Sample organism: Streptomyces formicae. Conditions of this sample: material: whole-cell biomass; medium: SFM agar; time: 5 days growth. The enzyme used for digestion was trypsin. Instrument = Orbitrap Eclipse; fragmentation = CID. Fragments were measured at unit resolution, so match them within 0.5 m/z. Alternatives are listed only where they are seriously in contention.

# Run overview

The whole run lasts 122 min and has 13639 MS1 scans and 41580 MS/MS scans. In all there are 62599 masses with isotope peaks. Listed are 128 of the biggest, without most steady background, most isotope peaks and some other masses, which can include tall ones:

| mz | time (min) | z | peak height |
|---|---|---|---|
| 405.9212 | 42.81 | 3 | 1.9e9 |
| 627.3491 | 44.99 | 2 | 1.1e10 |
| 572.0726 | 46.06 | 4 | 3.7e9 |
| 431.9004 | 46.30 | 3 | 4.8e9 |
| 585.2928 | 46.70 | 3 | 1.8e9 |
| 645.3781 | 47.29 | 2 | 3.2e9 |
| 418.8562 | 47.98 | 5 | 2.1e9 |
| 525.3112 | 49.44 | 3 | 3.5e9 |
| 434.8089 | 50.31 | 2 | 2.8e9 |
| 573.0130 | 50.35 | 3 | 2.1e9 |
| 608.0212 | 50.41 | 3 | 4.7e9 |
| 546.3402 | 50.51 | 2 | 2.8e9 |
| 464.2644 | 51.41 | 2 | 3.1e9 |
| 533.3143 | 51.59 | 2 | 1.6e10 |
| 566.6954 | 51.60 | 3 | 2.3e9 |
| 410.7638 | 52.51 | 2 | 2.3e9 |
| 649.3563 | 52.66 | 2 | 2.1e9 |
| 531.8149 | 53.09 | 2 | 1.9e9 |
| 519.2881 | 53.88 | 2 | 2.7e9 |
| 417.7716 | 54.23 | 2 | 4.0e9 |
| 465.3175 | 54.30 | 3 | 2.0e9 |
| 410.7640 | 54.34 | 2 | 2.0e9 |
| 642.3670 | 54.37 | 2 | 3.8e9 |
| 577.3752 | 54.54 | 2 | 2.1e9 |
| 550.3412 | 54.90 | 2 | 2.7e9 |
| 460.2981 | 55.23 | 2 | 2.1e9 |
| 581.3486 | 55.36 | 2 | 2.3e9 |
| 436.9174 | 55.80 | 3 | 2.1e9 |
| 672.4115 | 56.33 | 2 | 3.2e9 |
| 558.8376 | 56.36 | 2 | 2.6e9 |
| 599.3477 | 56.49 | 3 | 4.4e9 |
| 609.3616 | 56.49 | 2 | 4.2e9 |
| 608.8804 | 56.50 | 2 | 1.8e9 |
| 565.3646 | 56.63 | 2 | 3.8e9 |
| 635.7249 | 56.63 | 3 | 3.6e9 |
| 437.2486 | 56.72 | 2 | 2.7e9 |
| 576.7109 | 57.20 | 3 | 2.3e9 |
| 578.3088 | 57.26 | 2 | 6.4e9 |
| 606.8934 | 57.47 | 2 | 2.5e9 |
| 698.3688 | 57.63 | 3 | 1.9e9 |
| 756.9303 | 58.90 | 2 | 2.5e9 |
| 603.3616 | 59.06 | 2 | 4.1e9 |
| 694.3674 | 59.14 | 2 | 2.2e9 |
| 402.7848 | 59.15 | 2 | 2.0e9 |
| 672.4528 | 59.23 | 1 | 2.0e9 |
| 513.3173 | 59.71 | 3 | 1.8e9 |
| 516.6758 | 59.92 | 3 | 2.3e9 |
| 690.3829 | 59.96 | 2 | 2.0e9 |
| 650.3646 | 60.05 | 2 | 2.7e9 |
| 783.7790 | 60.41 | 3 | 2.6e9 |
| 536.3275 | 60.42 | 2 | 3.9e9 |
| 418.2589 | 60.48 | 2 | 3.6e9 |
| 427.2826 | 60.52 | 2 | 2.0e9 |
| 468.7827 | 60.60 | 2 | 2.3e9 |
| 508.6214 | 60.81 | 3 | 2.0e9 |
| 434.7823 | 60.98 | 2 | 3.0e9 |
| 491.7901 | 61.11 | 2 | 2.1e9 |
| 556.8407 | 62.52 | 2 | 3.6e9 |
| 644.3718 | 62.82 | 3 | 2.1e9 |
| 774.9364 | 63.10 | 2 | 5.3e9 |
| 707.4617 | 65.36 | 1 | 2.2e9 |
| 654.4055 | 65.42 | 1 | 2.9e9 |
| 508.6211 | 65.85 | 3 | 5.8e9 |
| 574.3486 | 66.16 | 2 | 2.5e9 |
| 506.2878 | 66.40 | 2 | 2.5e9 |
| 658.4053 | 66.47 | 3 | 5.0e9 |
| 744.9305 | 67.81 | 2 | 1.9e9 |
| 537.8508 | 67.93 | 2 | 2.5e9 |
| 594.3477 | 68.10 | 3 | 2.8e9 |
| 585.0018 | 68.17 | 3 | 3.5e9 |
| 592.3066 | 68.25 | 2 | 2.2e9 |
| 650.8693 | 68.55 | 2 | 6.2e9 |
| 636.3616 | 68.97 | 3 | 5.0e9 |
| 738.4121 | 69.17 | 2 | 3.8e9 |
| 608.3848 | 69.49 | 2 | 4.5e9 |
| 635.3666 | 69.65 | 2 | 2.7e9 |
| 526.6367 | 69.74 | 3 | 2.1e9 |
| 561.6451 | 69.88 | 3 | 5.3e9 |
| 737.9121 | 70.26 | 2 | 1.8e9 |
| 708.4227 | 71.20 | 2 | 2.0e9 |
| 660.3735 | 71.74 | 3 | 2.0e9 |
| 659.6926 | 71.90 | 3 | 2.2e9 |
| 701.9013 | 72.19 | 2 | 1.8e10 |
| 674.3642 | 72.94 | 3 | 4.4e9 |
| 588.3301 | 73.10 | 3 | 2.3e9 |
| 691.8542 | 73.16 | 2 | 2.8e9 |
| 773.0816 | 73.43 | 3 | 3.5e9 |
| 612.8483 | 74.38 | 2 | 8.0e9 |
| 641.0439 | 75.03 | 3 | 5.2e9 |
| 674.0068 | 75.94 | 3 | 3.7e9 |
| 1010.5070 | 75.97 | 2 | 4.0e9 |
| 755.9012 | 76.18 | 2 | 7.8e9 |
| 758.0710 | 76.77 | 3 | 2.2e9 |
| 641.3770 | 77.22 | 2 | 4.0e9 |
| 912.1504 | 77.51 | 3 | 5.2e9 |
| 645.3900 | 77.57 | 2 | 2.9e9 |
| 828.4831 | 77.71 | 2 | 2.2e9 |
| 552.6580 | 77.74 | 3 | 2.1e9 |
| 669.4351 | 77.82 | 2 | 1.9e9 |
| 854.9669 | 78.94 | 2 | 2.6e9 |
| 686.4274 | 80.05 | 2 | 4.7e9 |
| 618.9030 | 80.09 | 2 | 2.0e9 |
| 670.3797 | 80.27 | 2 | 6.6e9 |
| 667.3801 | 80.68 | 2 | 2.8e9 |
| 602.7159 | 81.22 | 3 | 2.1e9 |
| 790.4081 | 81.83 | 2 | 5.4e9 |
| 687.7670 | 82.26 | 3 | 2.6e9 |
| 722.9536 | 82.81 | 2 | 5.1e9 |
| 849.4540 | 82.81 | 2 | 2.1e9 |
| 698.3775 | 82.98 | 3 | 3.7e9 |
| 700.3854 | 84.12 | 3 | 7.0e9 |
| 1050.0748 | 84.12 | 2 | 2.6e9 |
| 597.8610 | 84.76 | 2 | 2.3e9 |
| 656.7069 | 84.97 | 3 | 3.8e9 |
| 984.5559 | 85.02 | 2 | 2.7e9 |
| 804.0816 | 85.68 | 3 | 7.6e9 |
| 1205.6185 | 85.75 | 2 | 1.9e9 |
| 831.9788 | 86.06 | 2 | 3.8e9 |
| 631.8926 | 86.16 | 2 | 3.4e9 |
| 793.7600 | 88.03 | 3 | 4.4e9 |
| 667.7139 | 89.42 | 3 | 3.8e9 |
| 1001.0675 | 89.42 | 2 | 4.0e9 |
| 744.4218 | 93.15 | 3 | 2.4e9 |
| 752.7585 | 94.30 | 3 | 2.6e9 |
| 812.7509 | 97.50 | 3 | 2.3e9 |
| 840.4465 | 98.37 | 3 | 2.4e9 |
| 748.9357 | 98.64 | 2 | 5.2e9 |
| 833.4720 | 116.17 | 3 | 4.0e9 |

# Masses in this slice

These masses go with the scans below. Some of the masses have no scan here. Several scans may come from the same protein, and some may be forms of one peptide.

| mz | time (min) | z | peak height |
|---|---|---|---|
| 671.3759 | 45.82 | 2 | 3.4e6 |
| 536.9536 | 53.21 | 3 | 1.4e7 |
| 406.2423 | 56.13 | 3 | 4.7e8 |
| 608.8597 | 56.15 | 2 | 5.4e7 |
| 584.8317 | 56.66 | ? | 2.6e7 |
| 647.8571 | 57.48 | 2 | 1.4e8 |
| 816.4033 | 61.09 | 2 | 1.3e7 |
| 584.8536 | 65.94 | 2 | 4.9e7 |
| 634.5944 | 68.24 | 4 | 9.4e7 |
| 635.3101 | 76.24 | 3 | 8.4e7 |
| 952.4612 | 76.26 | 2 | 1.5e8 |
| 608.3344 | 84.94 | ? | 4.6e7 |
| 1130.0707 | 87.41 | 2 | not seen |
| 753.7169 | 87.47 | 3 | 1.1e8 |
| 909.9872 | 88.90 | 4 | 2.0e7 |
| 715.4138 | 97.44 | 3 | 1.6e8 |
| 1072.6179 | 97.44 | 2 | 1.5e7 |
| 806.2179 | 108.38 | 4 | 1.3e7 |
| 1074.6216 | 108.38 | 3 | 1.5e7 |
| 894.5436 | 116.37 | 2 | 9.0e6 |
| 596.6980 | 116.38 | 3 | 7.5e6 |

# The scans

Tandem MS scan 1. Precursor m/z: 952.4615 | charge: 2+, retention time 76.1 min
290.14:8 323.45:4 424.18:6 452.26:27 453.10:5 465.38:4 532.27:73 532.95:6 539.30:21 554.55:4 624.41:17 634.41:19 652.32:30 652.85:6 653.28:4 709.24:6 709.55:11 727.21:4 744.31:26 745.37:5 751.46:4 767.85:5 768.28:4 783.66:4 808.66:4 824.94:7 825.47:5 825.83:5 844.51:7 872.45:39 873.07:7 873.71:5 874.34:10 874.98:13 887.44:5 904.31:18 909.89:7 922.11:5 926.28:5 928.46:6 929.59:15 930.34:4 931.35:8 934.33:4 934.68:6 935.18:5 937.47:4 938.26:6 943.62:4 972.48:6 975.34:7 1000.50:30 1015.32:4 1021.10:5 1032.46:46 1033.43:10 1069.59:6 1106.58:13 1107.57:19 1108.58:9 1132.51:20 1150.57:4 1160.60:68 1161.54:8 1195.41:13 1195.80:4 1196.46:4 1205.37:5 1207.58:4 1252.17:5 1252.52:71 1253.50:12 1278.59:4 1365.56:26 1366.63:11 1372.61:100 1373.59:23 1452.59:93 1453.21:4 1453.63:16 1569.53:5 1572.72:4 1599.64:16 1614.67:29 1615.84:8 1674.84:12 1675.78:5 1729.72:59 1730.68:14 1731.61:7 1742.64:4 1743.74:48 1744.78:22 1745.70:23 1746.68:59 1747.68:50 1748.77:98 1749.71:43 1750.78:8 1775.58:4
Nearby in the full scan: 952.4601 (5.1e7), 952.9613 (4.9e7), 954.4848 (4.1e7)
Match: [TMTpro]-FSLGYGAC[Carbamidomethyl]PDLEDR (99%)
Annotated peaks:
  290.14 y2
  424.18 a1
  452.26 b1
  453.10 b1 M+1
  532.27 y4
  539.30 b2
  624.41 a3
  634.41 b3-H2O
  652.32 b3
  709.55 b4
  744.31 y6
  745.37 y6 M+1
  844.51 a5
  872.45 b5
  904.31 y7
  929.59 b6
  972.48 a7
  975.34 y8
  1000.50 b7
  1015.32 y9-NH3
  1032.46 y9
  1033.43 y9 M+1
  1132.51 a8
  1160.60 b8
  1161.54 b8 M+1
  1195.41 y10
  1252.52 y11
  1253.50 y11 M+1
  1365.56 y12
  1366.63 y12 M+1
  1372.61 b10
  1373.59 b10 M+1
  1452.59 y13
  1614.67 b12
  1615.84 b12 M+1
  1729.72 b13
  1730.68 b13 M+1

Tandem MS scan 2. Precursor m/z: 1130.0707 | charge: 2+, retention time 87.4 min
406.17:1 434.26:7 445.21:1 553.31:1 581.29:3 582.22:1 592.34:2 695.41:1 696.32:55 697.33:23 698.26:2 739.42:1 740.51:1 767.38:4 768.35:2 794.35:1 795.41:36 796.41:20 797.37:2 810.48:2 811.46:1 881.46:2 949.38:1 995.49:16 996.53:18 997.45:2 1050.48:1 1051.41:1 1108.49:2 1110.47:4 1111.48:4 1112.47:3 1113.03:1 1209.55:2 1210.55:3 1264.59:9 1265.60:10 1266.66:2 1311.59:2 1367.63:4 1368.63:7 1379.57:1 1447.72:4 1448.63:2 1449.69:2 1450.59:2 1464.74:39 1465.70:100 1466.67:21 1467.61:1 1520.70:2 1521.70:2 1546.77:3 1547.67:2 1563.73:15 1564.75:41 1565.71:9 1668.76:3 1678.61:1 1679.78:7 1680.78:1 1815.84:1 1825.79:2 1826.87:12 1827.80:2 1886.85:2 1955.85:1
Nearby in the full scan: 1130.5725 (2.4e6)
Match: [TMTpro]-EFDVPGTVDNAAFFAGAAR (99%)
Annotated peaks:
  434.26 b1
  445.21 y5
  553.31 a2
  581.29 b2
  582.22 b2 M+1
  592.34 y6
  696.32 b3
  697.33 b3 M+1
  767.38 a4
  795.41 b4
  796.41 b4 M+1
  810.48 y8
  811.46 y8 M+1
  995.49 y10
  1050.48 b7
  1110.47 y11
  1209.55 y12
  1264.59 b9
  1367.63 y14
  1447.72 y15-NH3
  1448.63 y15-NH3 M+1
  1464.74 y15
  1520.70 b12
  1546.77 y16-NH3
  1547.67 y16-NH3 M+1
  1563.73 y16
  1825.79 y18

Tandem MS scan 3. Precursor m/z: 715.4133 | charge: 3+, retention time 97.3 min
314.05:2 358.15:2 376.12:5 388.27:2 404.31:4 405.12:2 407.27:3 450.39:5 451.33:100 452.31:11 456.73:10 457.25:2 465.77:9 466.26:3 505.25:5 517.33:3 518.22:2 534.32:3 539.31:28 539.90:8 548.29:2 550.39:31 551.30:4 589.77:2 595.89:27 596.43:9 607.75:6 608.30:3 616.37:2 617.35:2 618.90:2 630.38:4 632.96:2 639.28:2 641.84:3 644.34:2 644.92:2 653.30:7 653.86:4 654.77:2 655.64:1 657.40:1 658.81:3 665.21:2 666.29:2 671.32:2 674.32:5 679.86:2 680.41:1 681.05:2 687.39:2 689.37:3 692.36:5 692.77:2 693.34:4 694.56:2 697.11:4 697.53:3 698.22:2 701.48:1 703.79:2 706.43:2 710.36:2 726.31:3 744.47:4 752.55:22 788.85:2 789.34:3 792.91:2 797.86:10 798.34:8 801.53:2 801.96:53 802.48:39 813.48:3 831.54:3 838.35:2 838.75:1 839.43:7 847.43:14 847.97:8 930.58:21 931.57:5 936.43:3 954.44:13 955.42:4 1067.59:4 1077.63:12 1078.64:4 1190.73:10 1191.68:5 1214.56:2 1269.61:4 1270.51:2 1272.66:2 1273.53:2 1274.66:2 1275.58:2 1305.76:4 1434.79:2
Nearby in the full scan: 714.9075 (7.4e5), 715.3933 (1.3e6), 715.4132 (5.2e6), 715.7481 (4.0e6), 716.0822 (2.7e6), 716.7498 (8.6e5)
Match: [TMTpro]-VLLNSVFLDEC[Carbamidomethyl]VK[TMTpro] (99%)
Annotated peaks:
  404.31 b1
  451.33 y1
  452.31 y1 M+1
  456.73 b6-H2O²⁺
  465.77 b6²⁺
  517.33 b2
  534.32 y6²⁺
  539.31 b7²⁺
  550.39 y2
  551.30 y2 M+1
  595.89 b8²⁺
  607.75 y7²⁺
  630.38 b3
  744.47 b4
  797.86 b11²⁺
  813.48 b5-H2O
  831.54 b5
  839.43 y4
  847.43 b12²⁺
  930.58 b6
  931.57 b6 M+1
  936.43 y5-H2O
  954.44 y5
  955.42 y5 M+1
  1067.59 y6
  1077.63 b7
  1078.64 b7 M+1
  1190.73 b8
  1191.68 b8 M+1
  1214.56 y7
  1305.76 b9
  1434.79 b10

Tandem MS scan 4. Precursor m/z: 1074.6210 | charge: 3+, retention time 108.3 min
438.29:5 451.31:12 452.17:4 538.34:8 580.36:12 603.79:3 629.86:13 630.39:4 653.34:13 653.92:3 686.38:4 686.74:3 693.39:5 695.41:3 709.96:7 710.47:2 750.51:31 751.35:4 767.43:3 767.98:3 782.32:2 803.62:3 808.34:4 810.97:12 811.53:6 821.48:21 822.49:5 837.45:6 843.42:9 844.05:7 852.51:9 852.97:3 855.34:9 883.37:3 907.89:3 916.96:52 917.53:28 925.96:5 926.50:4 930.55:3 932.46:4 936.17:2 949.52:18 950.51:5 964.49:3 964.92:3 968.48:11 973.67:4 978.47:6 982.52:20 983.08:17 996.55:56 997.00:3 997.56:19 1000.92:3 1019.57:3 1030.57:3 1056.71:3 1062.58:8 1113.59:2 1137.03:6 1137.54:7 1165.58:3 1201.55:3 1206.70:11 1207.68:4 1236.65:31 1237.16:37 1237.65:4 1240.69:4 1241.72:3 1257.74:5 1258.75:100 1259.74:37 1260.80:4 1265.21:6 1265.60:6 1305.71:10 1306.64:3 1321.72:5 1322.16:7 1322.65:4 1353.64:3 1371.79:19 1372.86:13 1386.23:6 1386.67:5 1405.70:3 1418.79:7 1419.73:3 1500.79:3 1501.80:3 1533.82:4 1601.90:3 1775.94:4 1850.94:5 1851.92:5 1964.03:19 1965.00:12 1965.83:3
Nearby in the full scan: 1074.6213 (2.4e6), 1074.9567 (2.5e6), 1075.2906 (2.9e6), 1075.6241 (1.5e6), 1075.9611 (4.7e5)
Match: [TMTpro]-FATASTLPIVLDSTELPVLQAGLEK[TMTpro] (99%)
Annotated peaks:
  451.31 y1
  580.36 y2
  629.86 y9²⁺
  653.34 b10²⁺
  686.38 y10²⁺
  693.39 y3
  695.41 b4
  750.51 y4
  751.35 y4 M+1
  767.43 b12²⁺
  810.97 b13²⁺
  821.48 y5
  822.49 y5 M+1
  852.51 b14-H2O²⁺
  883.37 b6
  916.96 b15-H2O²⁺
  925.96 b15²⁺
  949.52 y6
  950.51 y6 M+1
  968.48 a7
  982.52 b16²⁺
  996.55 b7
  1062.58 y7
  1113.59 y18²⁺
  1206.70 b9
  1207.68 b9 M+1
  1237.16 b21²⁺
  1240.69 y9-H2O
  1258.75 y9
  1259.74 y9 M+1
  1265.21 b22²⁺
  1305.71 b10
  1306.64 b10 M+1
  1321.72 b23²⁺
  1371.79 y10
  1372.86 y10 M+1
  1418.79 b11
  1419.73 b11 M+1
  1500.79 y11
  1501.80 y11 M+1
  1533.82 b12
  1601.90 y12
  1850.94 b15
  1851.92 b15 M+1
  1964.03 b16
  1965.00 b16 M+1

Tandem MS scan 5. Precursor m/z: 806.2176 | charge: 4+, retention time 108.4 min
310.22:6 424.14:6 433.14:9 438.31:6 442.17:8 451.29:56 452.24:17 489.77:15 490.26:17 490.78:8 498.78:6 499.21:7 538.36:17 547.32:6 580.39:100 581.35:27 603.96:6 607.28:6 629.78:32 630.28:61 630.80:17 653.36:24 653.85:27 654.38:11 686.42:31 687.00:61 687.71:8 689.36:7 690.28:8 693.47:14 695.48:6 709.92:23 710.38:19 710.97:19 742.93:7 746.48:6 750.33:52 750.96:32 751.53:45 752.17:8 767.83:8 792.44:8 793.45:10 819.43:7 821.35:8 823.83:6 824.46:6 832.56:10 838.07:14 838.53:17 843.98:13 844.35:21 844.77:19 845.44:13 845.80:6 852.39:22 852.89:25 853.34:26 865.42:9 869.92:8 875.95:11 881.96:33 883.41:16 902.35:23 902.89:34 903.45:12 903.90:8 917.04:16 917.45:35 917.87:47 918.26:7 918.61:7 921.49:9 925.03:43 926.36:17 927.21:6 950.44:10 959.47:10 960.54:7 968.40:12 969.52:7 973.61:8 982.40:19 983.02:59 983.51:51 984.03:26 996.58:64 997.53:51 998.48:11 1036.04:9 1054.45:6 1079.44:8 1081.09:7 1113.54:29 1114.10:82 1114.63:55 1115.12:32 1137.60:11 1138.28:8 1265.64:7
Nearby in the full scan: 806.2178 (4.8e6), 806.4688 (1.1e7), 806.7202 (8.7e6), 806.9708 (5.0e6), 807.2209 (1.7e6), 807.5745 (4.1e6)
The same neutral mass as scan 4, in a different charge state and at about the same time. Shared peaks include that scan's b4, b6, b7, b15²⁺, y1, y2, y3 and y10²⁺.
Match: [TMTpro]-FATASTLPIVLDSTELPVLQAGLEK[TMTpro] (99%)
Annotated peaks:
  451.29 y1
  580.39 y2
  581.35 y2 M+1
  686.42 y10²⁺
  693.47 y3
  695.48 b4
  750.96 y11²⁺
  865.42 b6-H2O
  883.41 b6
  902.89 y14²⁺
  917.04 b15-H2O²⁺
  926.36 b15²⁺
  973.61 b16-H2O²⁺
  983.02 b16²⁺
  996.58 b7
  997.53 b7 M+1
  1114.10 y18²⁺

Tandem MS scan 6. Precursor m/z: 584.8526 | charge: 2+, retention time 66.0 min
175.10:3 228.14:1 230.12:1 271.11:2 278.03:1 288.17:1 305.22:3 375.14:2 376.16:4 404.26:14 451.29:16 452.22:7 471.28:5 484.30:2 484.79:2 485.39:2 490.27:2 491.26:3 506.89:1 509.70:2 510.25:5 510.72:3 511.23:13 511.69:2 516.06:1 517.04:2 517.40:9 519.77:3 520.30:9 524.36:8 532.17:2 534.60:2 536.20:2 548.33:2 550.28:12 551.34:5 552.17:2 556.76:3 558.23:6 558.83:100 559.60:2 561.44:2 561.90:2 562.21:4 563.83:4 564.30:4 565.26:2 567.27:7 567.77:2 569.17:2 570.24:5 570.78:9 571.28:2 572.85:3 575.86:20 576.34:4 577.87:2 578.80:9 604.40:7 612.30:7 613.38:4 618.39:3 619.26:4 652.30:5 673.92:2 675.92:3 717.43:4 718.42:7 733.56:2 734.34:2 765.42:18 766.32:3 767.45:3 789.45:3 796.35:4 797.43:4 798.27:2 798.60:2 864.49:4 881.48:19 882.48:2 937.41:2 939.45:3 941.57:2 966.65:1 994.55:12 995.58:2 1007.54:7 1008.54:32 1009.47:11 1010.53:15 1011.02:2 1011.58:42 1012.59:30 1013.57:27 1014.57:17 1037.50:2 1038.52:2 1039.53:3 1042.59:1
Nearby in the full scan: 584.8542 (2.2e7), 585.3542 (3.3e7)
Match: [TMTpro]-VLSYNIR (90%)
Annotated peaks:
  175.10 y1
  404.26 b1
  517.40 b2
  575.86 precursor-H2O²⁺
  604.40 b3
  652.30 y5
  765.42 y6
  766.32 y6 M+1
  767.45 b4
  864.49 b5-NH3
  881.48 b5
  882.48 b5 M+1
  994.55 b6
  995.58 b6 M+1

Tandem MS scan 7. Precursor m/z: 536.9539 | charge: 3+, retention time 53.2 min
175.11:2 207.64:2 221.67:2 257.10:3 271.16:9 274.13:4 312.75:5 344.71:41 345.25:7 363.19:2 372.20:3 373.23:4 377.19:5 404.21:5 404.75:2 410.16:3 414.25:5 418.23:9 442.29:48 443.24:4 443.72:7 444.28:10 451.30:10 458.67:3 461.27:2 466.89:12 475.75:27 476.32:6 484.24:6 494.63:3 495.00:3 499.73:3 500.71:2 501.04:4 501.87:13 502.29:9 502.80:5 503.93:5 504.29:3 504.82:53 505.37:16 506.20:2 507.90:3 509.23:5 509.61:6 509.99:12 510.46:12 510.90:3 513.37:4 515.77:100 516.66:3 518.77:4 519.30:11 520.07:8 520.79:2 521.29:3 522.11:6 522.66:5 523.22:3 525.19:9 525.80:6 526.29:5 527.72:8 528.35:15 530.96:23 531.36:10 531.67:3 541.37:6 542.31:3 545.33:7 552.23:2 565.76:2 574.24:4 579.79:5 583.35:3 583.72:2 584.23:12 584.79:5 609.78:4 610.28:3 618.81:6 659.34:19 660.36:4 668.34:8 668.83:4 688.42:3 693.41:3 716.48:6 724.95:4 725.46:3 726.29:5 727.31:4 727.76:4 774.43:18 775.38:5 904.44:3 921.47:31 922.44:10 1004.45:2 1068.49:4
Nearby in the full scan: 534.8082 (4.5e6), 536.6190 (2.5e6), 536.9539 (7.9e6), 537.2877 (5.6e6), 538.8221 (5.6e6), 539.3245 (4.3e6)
Match: [TMTpro]-HVM[Oxidation]FDNTAVVR (99%)
Annotated peaks:
  175.11 y1
  271.16 b2²⁺
  274.13 y2
  344.71 b3²⁺
  373.23 y3
  414.25 a1
  418.23 b4²⁺
  442.29 b1
  443.24 b1 M+1
  444.28 y4
  461.27 y8²⁺
  466.89 b5-H2O²⁺
  475.75 b5²⁺
  513.37 a2
  528.35 y5-NH3
  530.96 precursor-H2O³⁺
  541.37 b2
  542.31 b2 M+1
  545.33 y5
  584.23 y10²⁺
  618.81 b8²⁺
  659.34 y6
  668.34 b9²⁺
  688.42 b3
  774.43 y7
  775.38 y7 M+1
  921.47 y8
  922.44 y8 M+1
  1068.49 y9

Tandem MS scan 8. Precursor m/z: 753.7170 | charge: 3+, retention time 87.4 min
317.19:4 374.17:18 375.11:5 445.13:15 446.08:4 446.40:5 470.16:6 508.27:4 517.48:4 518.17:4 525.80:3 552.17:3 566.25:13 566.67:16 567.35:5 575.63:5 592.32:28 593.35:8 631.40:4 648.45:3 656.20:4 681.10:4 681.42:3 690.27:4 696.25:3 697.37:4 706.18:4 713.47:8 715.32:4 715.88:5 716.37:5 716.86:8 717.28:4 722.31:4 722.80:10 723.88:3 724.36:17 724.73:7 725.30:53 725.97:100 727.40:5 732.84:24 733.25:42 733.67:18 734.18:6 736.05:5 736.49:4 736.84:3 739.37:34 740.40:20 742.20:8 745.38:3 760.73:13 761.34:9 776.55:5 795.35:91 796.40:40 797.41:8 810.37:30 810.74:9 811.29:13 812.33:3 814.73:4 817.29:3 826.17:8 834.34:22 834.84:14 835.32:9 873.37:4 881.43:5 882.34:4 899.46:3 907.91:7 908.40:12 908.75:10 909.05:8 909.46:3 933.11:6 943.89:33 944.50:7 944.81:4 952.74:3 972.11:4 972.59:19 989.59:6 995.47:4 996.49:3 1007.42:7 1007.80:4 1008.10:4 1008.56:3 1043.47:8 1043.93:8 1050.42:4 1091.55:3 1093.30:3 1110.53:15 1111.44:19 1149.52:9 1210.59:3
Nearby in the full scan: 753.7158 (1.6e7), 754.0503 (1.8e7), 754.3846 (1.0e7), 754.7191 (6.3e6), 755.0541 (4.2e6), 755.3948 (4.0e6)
Same neutral mass as scan 2, at another charge and at about the same time. The peaks in common include that scan's b3, b4, b7, y5, y6, y8, y10 and y11.
Match: [TMTpro]-EFDVPGTVDNAAFFAGAAR (99%)
Annotated peaks:
  317.19 y3
  374.17 y4
  375.11 y4 M+1
  445.13 y5
  446.08 y5 M+1
  592.32 y6
  593.35 y6 M+1
  696.25 b3
  722.31 y7-NH3
  725.30 b11²⁺
  733.25 y15²⁺
  739.37 y7
  740.40 y7 M+1
  760.73 b12²⁺
  795.35 b4
  796.40 b4 M+1
  810.37 y8
  834.34 b13²⁺
  881.43 y9
  908.40 b14²⁺
  943.89 b15²⁺
  995.47 y10
  1043.47 b18²⁺
  1050.42 b7
  1110.53 y11
  1149.52 b8

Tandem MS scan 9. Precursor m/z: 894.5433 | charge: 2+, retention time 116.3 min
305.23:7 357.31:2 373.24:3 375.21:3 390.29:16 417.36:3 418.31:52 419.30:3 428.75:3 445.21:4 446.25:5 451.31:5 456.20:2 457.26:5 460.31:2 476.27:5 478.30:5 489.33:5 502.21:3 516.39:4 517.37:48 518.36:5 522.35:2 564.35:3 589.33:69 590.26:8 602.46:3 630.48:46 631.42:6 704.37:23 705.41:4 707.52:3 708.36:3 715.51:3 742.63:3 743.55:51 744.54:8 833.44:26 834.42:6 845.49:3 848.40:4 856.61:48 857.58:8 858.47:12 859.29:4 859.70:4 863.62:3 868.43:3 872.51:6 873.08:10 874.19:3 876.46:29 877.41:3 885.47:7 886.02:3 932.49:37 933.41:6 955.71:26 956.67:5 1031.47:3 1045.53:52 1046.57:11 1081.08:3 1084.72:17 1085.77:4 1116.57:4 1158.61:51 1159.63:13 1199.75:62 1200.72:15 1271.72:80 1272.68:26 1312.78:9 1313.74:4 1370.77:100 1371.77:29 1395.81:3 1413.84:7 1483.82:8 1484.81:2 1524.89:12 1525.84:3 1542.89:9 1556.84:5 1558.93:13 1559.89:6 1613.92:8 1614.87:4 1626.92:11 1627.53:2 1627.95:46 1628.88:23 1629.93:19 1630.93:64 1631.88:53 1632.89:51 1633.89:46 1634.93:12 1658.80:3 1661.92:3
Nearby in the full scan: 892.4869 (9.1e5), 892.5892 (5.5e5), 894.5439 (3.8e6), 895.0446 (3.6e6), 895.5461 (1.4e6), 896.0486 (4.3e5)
Match: [TMTpro]-LVLLLVEDLTEAR (99%)
Annotated peaks:
  375.21 y3
  390.29 a1
  417.36 y7²⁺
  418.31 b1
  419.30 b1 M+1
  476.27 y4
  489.33 a2
  517.37 b2
  518.36 b2 M+1
  589.33 y5
  590.26 y5 M+1
  602.46 a3
  630.48 b3
  631.42 b3 M+1
  704.37 y6
  705.41 y6 M+1
  715.51 a4
  743.55 b4
  744.54 b4 M+1
  833.44 y7
  834.42 y7 M+1
  856.61 b5
  857.58 b5 M+1
  932.49 y8
  933.41 y8 M+1
  955.71 b6
  956.67 b6 M+1
  1045.53 y9
  1046.57 y9 M+1
  1084.72 b7
  1085.77 b7 M+1
  1158.61 y10
  1159.63 y10 M+1
  1199.75 b8
  1200.72 b8 M+1
  1271.72 y11
  1272.68 y11 M+1
  1312.78 b9
  1313.74 b9 M+1
  1370.77 y12
  1371.77 y12 M+1
  1395.81 b10-H2O
  1413.84 b10
  1524.89 b11-H2O
  1525.84 b11-H2O M+1
  1542.89 b11
  1613.92 b12
  1614.87 b12 M+1

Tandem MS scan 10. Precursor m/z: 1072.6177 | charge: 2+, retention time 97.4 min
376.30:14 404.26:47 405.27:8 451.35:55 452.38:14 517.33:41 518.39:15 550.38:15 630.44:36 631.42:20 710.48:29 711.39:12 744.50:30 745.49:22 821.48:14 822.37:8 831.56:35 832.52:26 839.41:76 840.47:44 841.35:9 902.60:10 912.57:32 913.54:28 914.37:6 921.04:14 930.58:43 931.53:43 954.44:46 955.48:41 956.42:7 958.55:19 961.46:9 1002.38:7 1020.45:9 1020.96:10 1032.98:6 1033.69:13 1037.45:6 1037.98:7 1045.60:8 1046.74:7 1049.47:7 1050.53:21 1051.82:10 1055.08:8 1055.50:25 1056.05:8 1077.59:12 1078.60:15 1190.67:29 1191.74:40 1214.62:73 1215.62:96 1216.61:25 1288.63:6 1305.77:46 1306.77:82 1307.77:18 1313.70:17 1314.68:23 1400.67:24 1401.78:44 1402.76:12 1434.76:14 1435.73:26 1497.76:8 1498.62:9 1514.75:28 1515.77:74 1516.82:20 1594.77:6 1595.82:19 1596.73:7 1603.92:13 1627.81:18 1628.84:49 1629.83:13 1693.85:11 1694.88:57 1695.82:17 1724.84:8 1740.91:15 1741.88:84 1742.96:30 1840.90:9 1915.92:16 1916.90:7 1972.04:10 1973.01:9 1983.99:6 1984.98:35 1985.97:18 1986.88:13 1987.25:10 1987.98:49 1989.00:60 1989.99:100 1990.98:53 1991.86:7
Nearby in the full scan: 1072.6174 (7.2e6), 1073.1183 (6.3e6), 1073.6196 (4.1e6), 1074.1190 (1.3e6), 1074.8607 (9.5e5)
Same neutral mass as scan 3, in a different charge state and at about the same time. Recurring here: that scan's b8, b9, b10, y1, y2, y4, y5 and y7.
Match: [TMTpro]-VLLNSVFLDEC[Carbamidomethyl]VK[TMTpro] (99%)
Annotated peaks:
  376.30 a1
  404.26 b1
  405.27 b1 M+1
  451.35 y1
  452.38 y1 M+1
  517.33 b2
  518.39 b2 M+1
  550.38 y2
  630.44 b3
  710.48 y3
  711.39 y3 M+1
  744.50 b4
  821.48 y4-H2O
  831.56 b5
  839.41 y4
  840.47 y4 M+1
  902.60 a6
  912.57 b6-H2O
  930.58 b6
  954.44 y5
  1049.47 y6-H2O
  1050.53 y6-NH3
  1077.59 b7
  1190.67 b8
  1214.62 y7
  1288.63 b9-NH3
  1305.77 b9
  1313.70 y8
  1400.67 y9
  1434.76 b10
  1497.76 y10-NH3
  1498.62 y10-NH3 M+1
  1514.75 y10
  1594.77 b11
  1627.81 y11
  1693.85 b12
  1740.91 y12

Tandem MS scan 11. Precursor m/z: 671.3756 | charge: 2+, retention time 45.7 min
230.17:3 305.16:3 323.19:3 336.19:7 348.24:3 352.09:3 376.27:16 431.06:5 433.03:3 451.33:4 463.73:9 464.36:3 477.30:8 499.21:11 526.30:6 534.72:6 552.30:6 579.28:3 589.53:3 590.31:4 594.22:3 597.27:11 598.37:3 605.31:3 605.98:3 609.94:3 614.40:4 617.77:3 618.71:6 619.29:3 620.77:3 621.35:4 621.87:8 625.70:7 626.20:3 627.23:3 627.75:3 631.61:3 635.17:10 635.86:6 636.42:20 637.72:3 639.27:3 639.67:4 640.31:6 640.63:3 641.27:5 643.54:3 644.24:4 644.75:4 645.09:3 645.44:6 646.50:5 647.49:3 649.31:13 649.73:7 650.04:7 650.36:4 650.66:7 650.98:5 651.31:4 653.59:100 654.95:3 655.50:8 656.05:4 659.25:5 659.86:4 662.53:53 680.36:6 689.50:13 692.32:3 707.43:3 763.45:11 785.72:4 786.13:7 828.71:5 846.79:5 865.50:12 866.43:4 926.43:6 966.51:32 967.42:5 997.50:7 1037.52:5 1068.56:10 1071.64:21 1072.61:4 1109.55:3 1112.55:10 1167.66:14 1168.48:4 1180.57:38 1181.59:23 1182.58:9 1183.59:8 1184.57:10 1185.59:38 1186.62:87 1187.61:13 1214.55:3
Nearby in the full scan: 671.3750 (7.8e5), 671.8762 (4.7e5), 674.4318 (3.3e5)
Match: [TMTpro]-ATGGTAYAAVR (95%)
Annotated peaks:
  348.24 a1
  376.27 b1
  477.30 b2
  579.28 y5
  662.53 precursor-H2O²⁺
  692.32 b5
  763.45 b6
  865.50 y9
  866.43 y9 M+1
  926.43 b7
  966.51 y10
  967.42 y10 M+1
  997.50 b8
  1068.56 b9
  1167.66 b10
  1168.48 b10 M+1

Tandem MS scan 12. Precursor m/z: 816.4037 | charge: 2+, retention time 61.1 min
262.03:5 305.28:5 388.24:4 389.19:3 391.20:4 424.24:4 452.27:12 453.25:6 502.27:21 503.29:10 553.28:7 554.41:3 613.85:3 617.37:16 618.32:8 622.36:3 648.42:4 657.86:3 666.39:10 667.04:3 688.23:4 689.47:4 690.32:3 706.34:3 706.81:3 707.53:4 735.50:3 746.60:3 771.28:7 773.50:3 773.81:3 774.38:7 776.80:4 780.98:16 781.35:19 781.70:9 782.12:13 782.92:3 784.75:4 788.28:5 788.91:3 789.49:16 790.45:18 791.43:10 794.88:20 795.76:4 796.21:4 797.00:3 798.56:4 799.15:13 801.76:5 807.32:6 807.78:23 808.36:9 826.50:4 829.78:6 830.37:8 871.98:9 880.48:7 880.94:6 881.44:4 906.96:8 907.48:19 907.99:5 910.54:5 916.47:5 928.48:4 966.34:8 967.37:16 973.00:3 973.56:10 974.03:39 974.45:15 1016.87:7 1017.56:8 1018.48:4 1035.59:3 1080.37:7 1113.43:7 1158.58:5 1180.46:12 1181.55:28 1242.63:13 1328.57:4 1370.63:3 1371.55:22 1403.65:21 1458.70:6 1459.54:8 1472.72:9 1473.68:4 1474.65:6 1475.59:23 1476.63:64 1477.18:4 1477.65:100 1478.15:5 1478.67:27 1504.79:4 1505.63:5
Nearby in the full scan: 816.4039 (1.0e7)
Match: [TMTpro]-FTIC[Carbamidomethyl]TGQEESR (75%)
Annotated peaks:
  262.03 y2
  391.20 y3
  424.24 a1
  452.27 b1
  502.27 y4-H2O
  553.28 b2
  554.41 b2 M+1
  666.39 b3
  688.23 y6-NH3
  788.28 y7-H2O
  798.56 a4
  808.36 b4-H2O
  826.50 b4
  966.34 y8
  1180.46 y10
  1370.63 b9

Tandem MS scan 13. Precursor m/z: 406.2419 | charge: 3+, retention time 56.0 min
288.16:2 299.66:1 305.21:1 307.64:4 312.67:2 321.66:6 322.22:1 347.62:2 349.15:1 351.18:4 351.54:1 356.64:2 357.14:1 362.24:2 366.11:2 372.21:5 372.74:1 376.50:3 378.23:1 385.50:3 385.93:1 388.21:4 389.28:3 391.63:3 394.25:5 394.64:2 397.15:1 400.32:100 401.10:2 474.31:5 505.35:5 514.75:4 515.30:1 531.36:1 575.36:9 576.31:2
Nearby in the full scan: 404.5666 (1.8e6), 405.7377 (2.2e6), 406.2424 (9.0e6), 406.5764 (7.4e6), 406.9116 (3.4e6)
Match: [TMTpro]-VTHTWLR (95%)
Annotated peaks:
  372.21 b4²⁺
  400.32 precursor-H2O³⁺
  474.31 y3
  505.35 b2
  575.36 y4
  576.31 y4 M+1

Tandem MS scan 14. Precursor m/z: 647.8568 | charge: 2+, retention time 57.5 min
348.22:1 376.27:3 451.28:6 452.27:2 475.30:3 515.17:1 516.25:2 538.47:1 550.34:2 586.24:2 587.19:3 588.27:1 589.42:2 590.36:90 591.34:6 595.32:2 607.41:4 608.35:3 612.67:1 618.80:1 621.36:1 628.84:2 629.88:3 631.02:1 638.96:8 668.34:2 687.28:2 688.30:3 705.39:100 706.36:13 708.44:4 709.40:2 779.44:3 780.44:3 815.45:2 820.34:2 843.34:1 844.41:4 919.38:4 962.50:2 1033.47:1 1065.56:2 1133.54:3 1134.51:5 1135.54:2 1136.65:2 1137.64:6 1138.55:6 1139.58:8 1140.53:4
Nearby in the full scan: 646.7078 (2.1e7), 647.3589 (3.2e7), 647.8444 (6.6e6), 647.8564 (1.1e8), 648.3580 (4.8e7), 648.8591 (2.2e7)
Match: [TMTpro]-AVDPAGFASR (99%)
Annotated peaks:
  348.22 a1
  376.27 b1
  475.30 b2
  590.36 b3
  638.96 precursor-H2O²⁺
  688.30 y7-NH3
  705.39 y7
  706.36 y7 M+1
  815.45 b6
  820.34 y8
  919.38 y9
  962.50 b7

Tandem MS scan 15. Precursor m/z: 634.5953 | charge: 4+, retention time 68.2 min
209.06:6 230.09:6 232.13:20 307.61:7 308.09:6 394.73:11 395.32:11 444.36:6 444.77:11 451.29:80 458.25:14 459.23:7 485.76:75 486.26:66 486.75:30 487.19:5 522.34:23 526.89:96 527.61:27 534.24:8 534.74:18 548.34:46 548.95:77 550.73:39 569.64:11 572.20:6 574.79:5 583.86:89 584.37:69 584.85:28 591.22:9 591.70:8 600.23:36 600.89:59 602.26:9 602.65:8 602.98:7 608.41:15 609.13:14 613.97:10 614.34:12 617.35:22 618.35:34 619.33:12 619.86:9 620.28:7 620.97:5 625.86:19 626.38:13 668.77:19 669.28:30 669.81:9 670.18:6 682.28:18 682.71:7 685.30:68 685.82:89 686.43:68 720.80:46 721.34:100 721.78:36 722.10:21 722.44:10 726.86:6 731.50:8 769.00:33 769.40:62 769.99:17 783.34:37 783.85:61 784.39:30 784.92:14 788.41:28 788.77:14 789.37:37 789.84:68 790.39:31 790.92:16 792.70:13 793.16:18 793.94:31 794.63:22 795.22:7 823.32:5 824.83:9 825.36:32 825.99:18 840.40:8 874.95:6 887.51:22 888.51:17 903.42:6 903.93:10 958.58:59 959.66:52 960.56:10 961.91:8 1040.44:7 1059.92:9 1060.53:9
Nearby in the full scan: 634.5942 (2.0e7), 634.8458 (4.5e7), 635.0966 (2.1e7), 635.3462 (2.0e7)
Match: [TMTpro]-LAELGVAHAVAGGDLNERPEGR (99%)
Annotated peaks:
  232.13 y2
  307.61 y5²⁺
  458.25 y4
  526.89 y15³⁺
  548.34 b8²⁺
  600.23 y11²⁺
  614.34 y5
  618.35 b3
  619.33 b3 M+1
  669.28 b11²⁺
  685.82 y13²⁺
  721.34 y14²⁺
  731.50 b4
  769.00 b20³⁺
  783.85 b14²⁺
  788.41 b5
  789.84 y15²⁺
  825.36 y16²⁺
  887.51 b6
  958.58 b7
  1059.92 y21²⁺

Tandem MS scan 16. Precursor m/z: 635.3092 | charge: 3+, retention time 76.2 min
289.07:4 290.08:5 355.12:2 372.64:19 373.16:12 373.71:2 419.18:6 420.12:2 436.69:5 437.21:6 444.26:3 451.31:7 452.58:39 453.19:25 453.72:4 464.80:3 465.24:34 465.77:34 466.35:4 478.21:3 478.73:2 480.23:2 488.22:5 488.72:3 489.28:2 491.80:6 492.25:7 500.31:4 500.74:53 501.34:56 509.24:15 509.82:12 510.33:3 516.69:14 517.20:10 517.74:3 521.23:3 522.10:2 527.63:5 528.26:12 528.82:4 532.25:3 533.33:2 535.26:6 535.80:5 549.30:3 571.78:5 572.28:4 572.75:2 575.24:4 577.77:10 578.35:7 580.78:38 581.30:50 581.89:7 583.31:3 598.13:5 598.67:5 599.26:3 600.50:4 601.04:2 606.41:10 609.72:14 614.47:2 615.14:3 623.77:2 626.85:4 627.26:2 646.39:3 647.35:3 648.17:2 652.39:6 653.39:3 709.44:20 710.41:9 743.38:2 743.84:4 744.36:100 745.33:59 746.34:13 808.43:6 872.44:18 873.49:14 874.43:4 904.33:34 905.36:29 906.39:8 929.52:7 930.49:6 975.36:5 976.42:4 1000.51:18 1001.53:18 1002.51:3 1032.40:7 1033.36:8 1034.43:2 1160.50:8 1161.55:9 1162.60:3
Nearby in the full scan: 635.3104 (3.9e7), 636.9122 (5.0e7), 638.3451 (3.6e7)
Same neutral mass as scan 1, at another charge and at about the same time. The peaks in common include scan 1's b7, b8, y2, y4, y6, y7, y8 and y9.
Match: [TMTpro]-FSLGYGAC[Carbamidomethyl]PDLEDR (99%)
Annotated peaks:
  290.08 y2
  372.64 y6²⁺
  419.18 y3
  420.12 y3 M+1
  452.58 y7²⁺
  465.24 b6²⁺
  488.22 y8²⁺
  500.74 b7²⁺
  516.69 y9²⁺
  532.25 y4
  580.78 b8²⁺
  626.85 y11²⁺
  647.35 y5
  652.39 b3
  653.39 b3 M+1
  709.44 b4
  710.41 b4 M+1
  743.38 b11²⁺
  744.36 y6
  745.33 y6 M+1
  872.44 b5
  904.33 y7
  929.52 b6
  975.36 y8
  1000.51 b7
  1032.40 y9
  1160.50 b8

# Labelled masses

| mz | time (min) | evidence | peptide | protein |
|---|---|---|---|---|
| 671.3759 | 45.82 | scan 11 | [TMTpro]-ATGGTAYAAVR | DUF4232 domain-containing protein (A0A291QF04) |
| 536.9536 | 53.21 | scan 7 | [TMTpro]-HVM[Oxidation]FDNTAVVR | 4-aminobutyraldehyde dehydrogenase (A0A291QGB6) |
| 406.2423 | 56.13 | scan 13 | [TMTpro]-VTHTWLR | pyrC |
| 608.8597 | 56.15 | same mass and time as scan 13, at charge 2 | [TMTpro]-VTHTWLR | pyrC |
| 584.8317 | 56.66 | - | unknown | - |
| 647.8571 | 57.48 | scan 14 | [TMTpro]-AVDPAGFASR | pyrC |
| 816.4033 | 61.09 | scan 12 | [TMTpro]-FTIC[Carbamidomethyl]TGQEESR (uncertain) | Methionine synthase (A0A291Q4M2), if the peptide is right |
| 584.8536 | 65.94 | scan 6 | [TMTpro]-VLSYNIR | Endonuclease/exonuclease/phosphatase domain-containing protein (A0A291Q6F4) |
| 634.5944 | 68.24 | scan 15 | [TMTpro]-LAELGVAHAVAGGDLNERPEGR | Endonuclease/exonuclease/phosphatase domain-containing protein (A0A291Q6F4) |
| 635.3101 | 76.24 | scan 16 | [TMTpro]-FSLGYGAC[Carbamidomethyl]PDLEDR | Methionine synthase (A0A291Q4M2) |
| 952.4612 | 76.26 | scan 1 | [TMTpro]-FSLGYGAC[Carbamidomethyl]PDLEDR | Methionine synthase (A0A291Q4M2) |
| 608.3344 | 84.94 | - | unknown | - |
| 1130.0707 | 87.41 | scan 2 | [TMTpro]-EFDVPGTVDNAAFFAGAAR | 4-aminobutyraldehyde dehydrogenase (A0A291QGB6) |
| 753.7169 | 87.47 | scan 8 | [TMTpro]-EFDVPGTVDNAAFFAGAAR | 4-aminobutyraldehyde dehydrogenase (A0A291QGB6) |
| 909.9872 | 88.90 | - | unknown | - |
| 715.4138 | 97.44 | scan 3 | [TMTpro]-VLLNSVFLDEC[Carbamidomethyl]VK[TMTpro] | Methionine synthase (A0A291Q4M2) |
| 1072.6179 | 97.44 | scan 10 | [TMTpro]-VLLNSVFLDEC[Carbamidomethyl]VK[TMTpro] | Methionine synthase (A0A291Q4M2) |
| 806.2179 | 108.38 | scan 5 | [TMTpro]-FATASTLPIVLDSTELPVLQAGLEK[TMTpro] | Methionine synthase (A0A291Q4M2) |
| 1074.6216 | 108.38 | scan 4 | [TMTpro]-FATASTLPIVLDSTELPVLQAGLEK[TMTpro] | Methionine synthase (A0A291Q4M2) |
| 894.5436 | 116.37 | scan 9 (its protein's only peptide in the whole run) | [TMTpro]-LVLLLVEDLTEAR | Sensor-like histidine kinase SenX3 (A0ABY3WXA8) (rests on one peptide) |
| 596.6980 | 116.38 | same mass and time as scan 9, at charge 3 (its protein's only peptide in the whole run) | [TMTpro]-LVLLLVEDLTEAR | Sensor-like histidine kinase SenX3 (A0ABY3WXA8) (rests on one peptide) |

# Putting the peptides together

- Scans 1, 3, 4, 5, 10 and 16: 3 peptides of Methionine synthase (KY5_1460c, A0A291Q4M2). These scans cover residues 429-453, 584-596 and 1130-1143 of its 1187 residues. Scan 12 may belong here too.
- Scans 2, 7 and 8: 2 peptides of 4-aminobutyraldehyde dehydrogenase (KY5_5822, A0A291QGB6). These scans cover residues 109-127 and 479-489 of its 500 residues.
- Scans 6 and 15: 2 peptides of Endonuclease/exonuclease/phosphatase domain-containing protein (KY5_2110c, A0A291Q6F4). These scans cover residues 24-30 and 153-174 of its 253 residues.
- Scans 13 and 14: 2 peptides of Dihydroorotase (pyrC, A0A291Q459). These scans cover residues 387-396 and 411-417 of its 428 residues.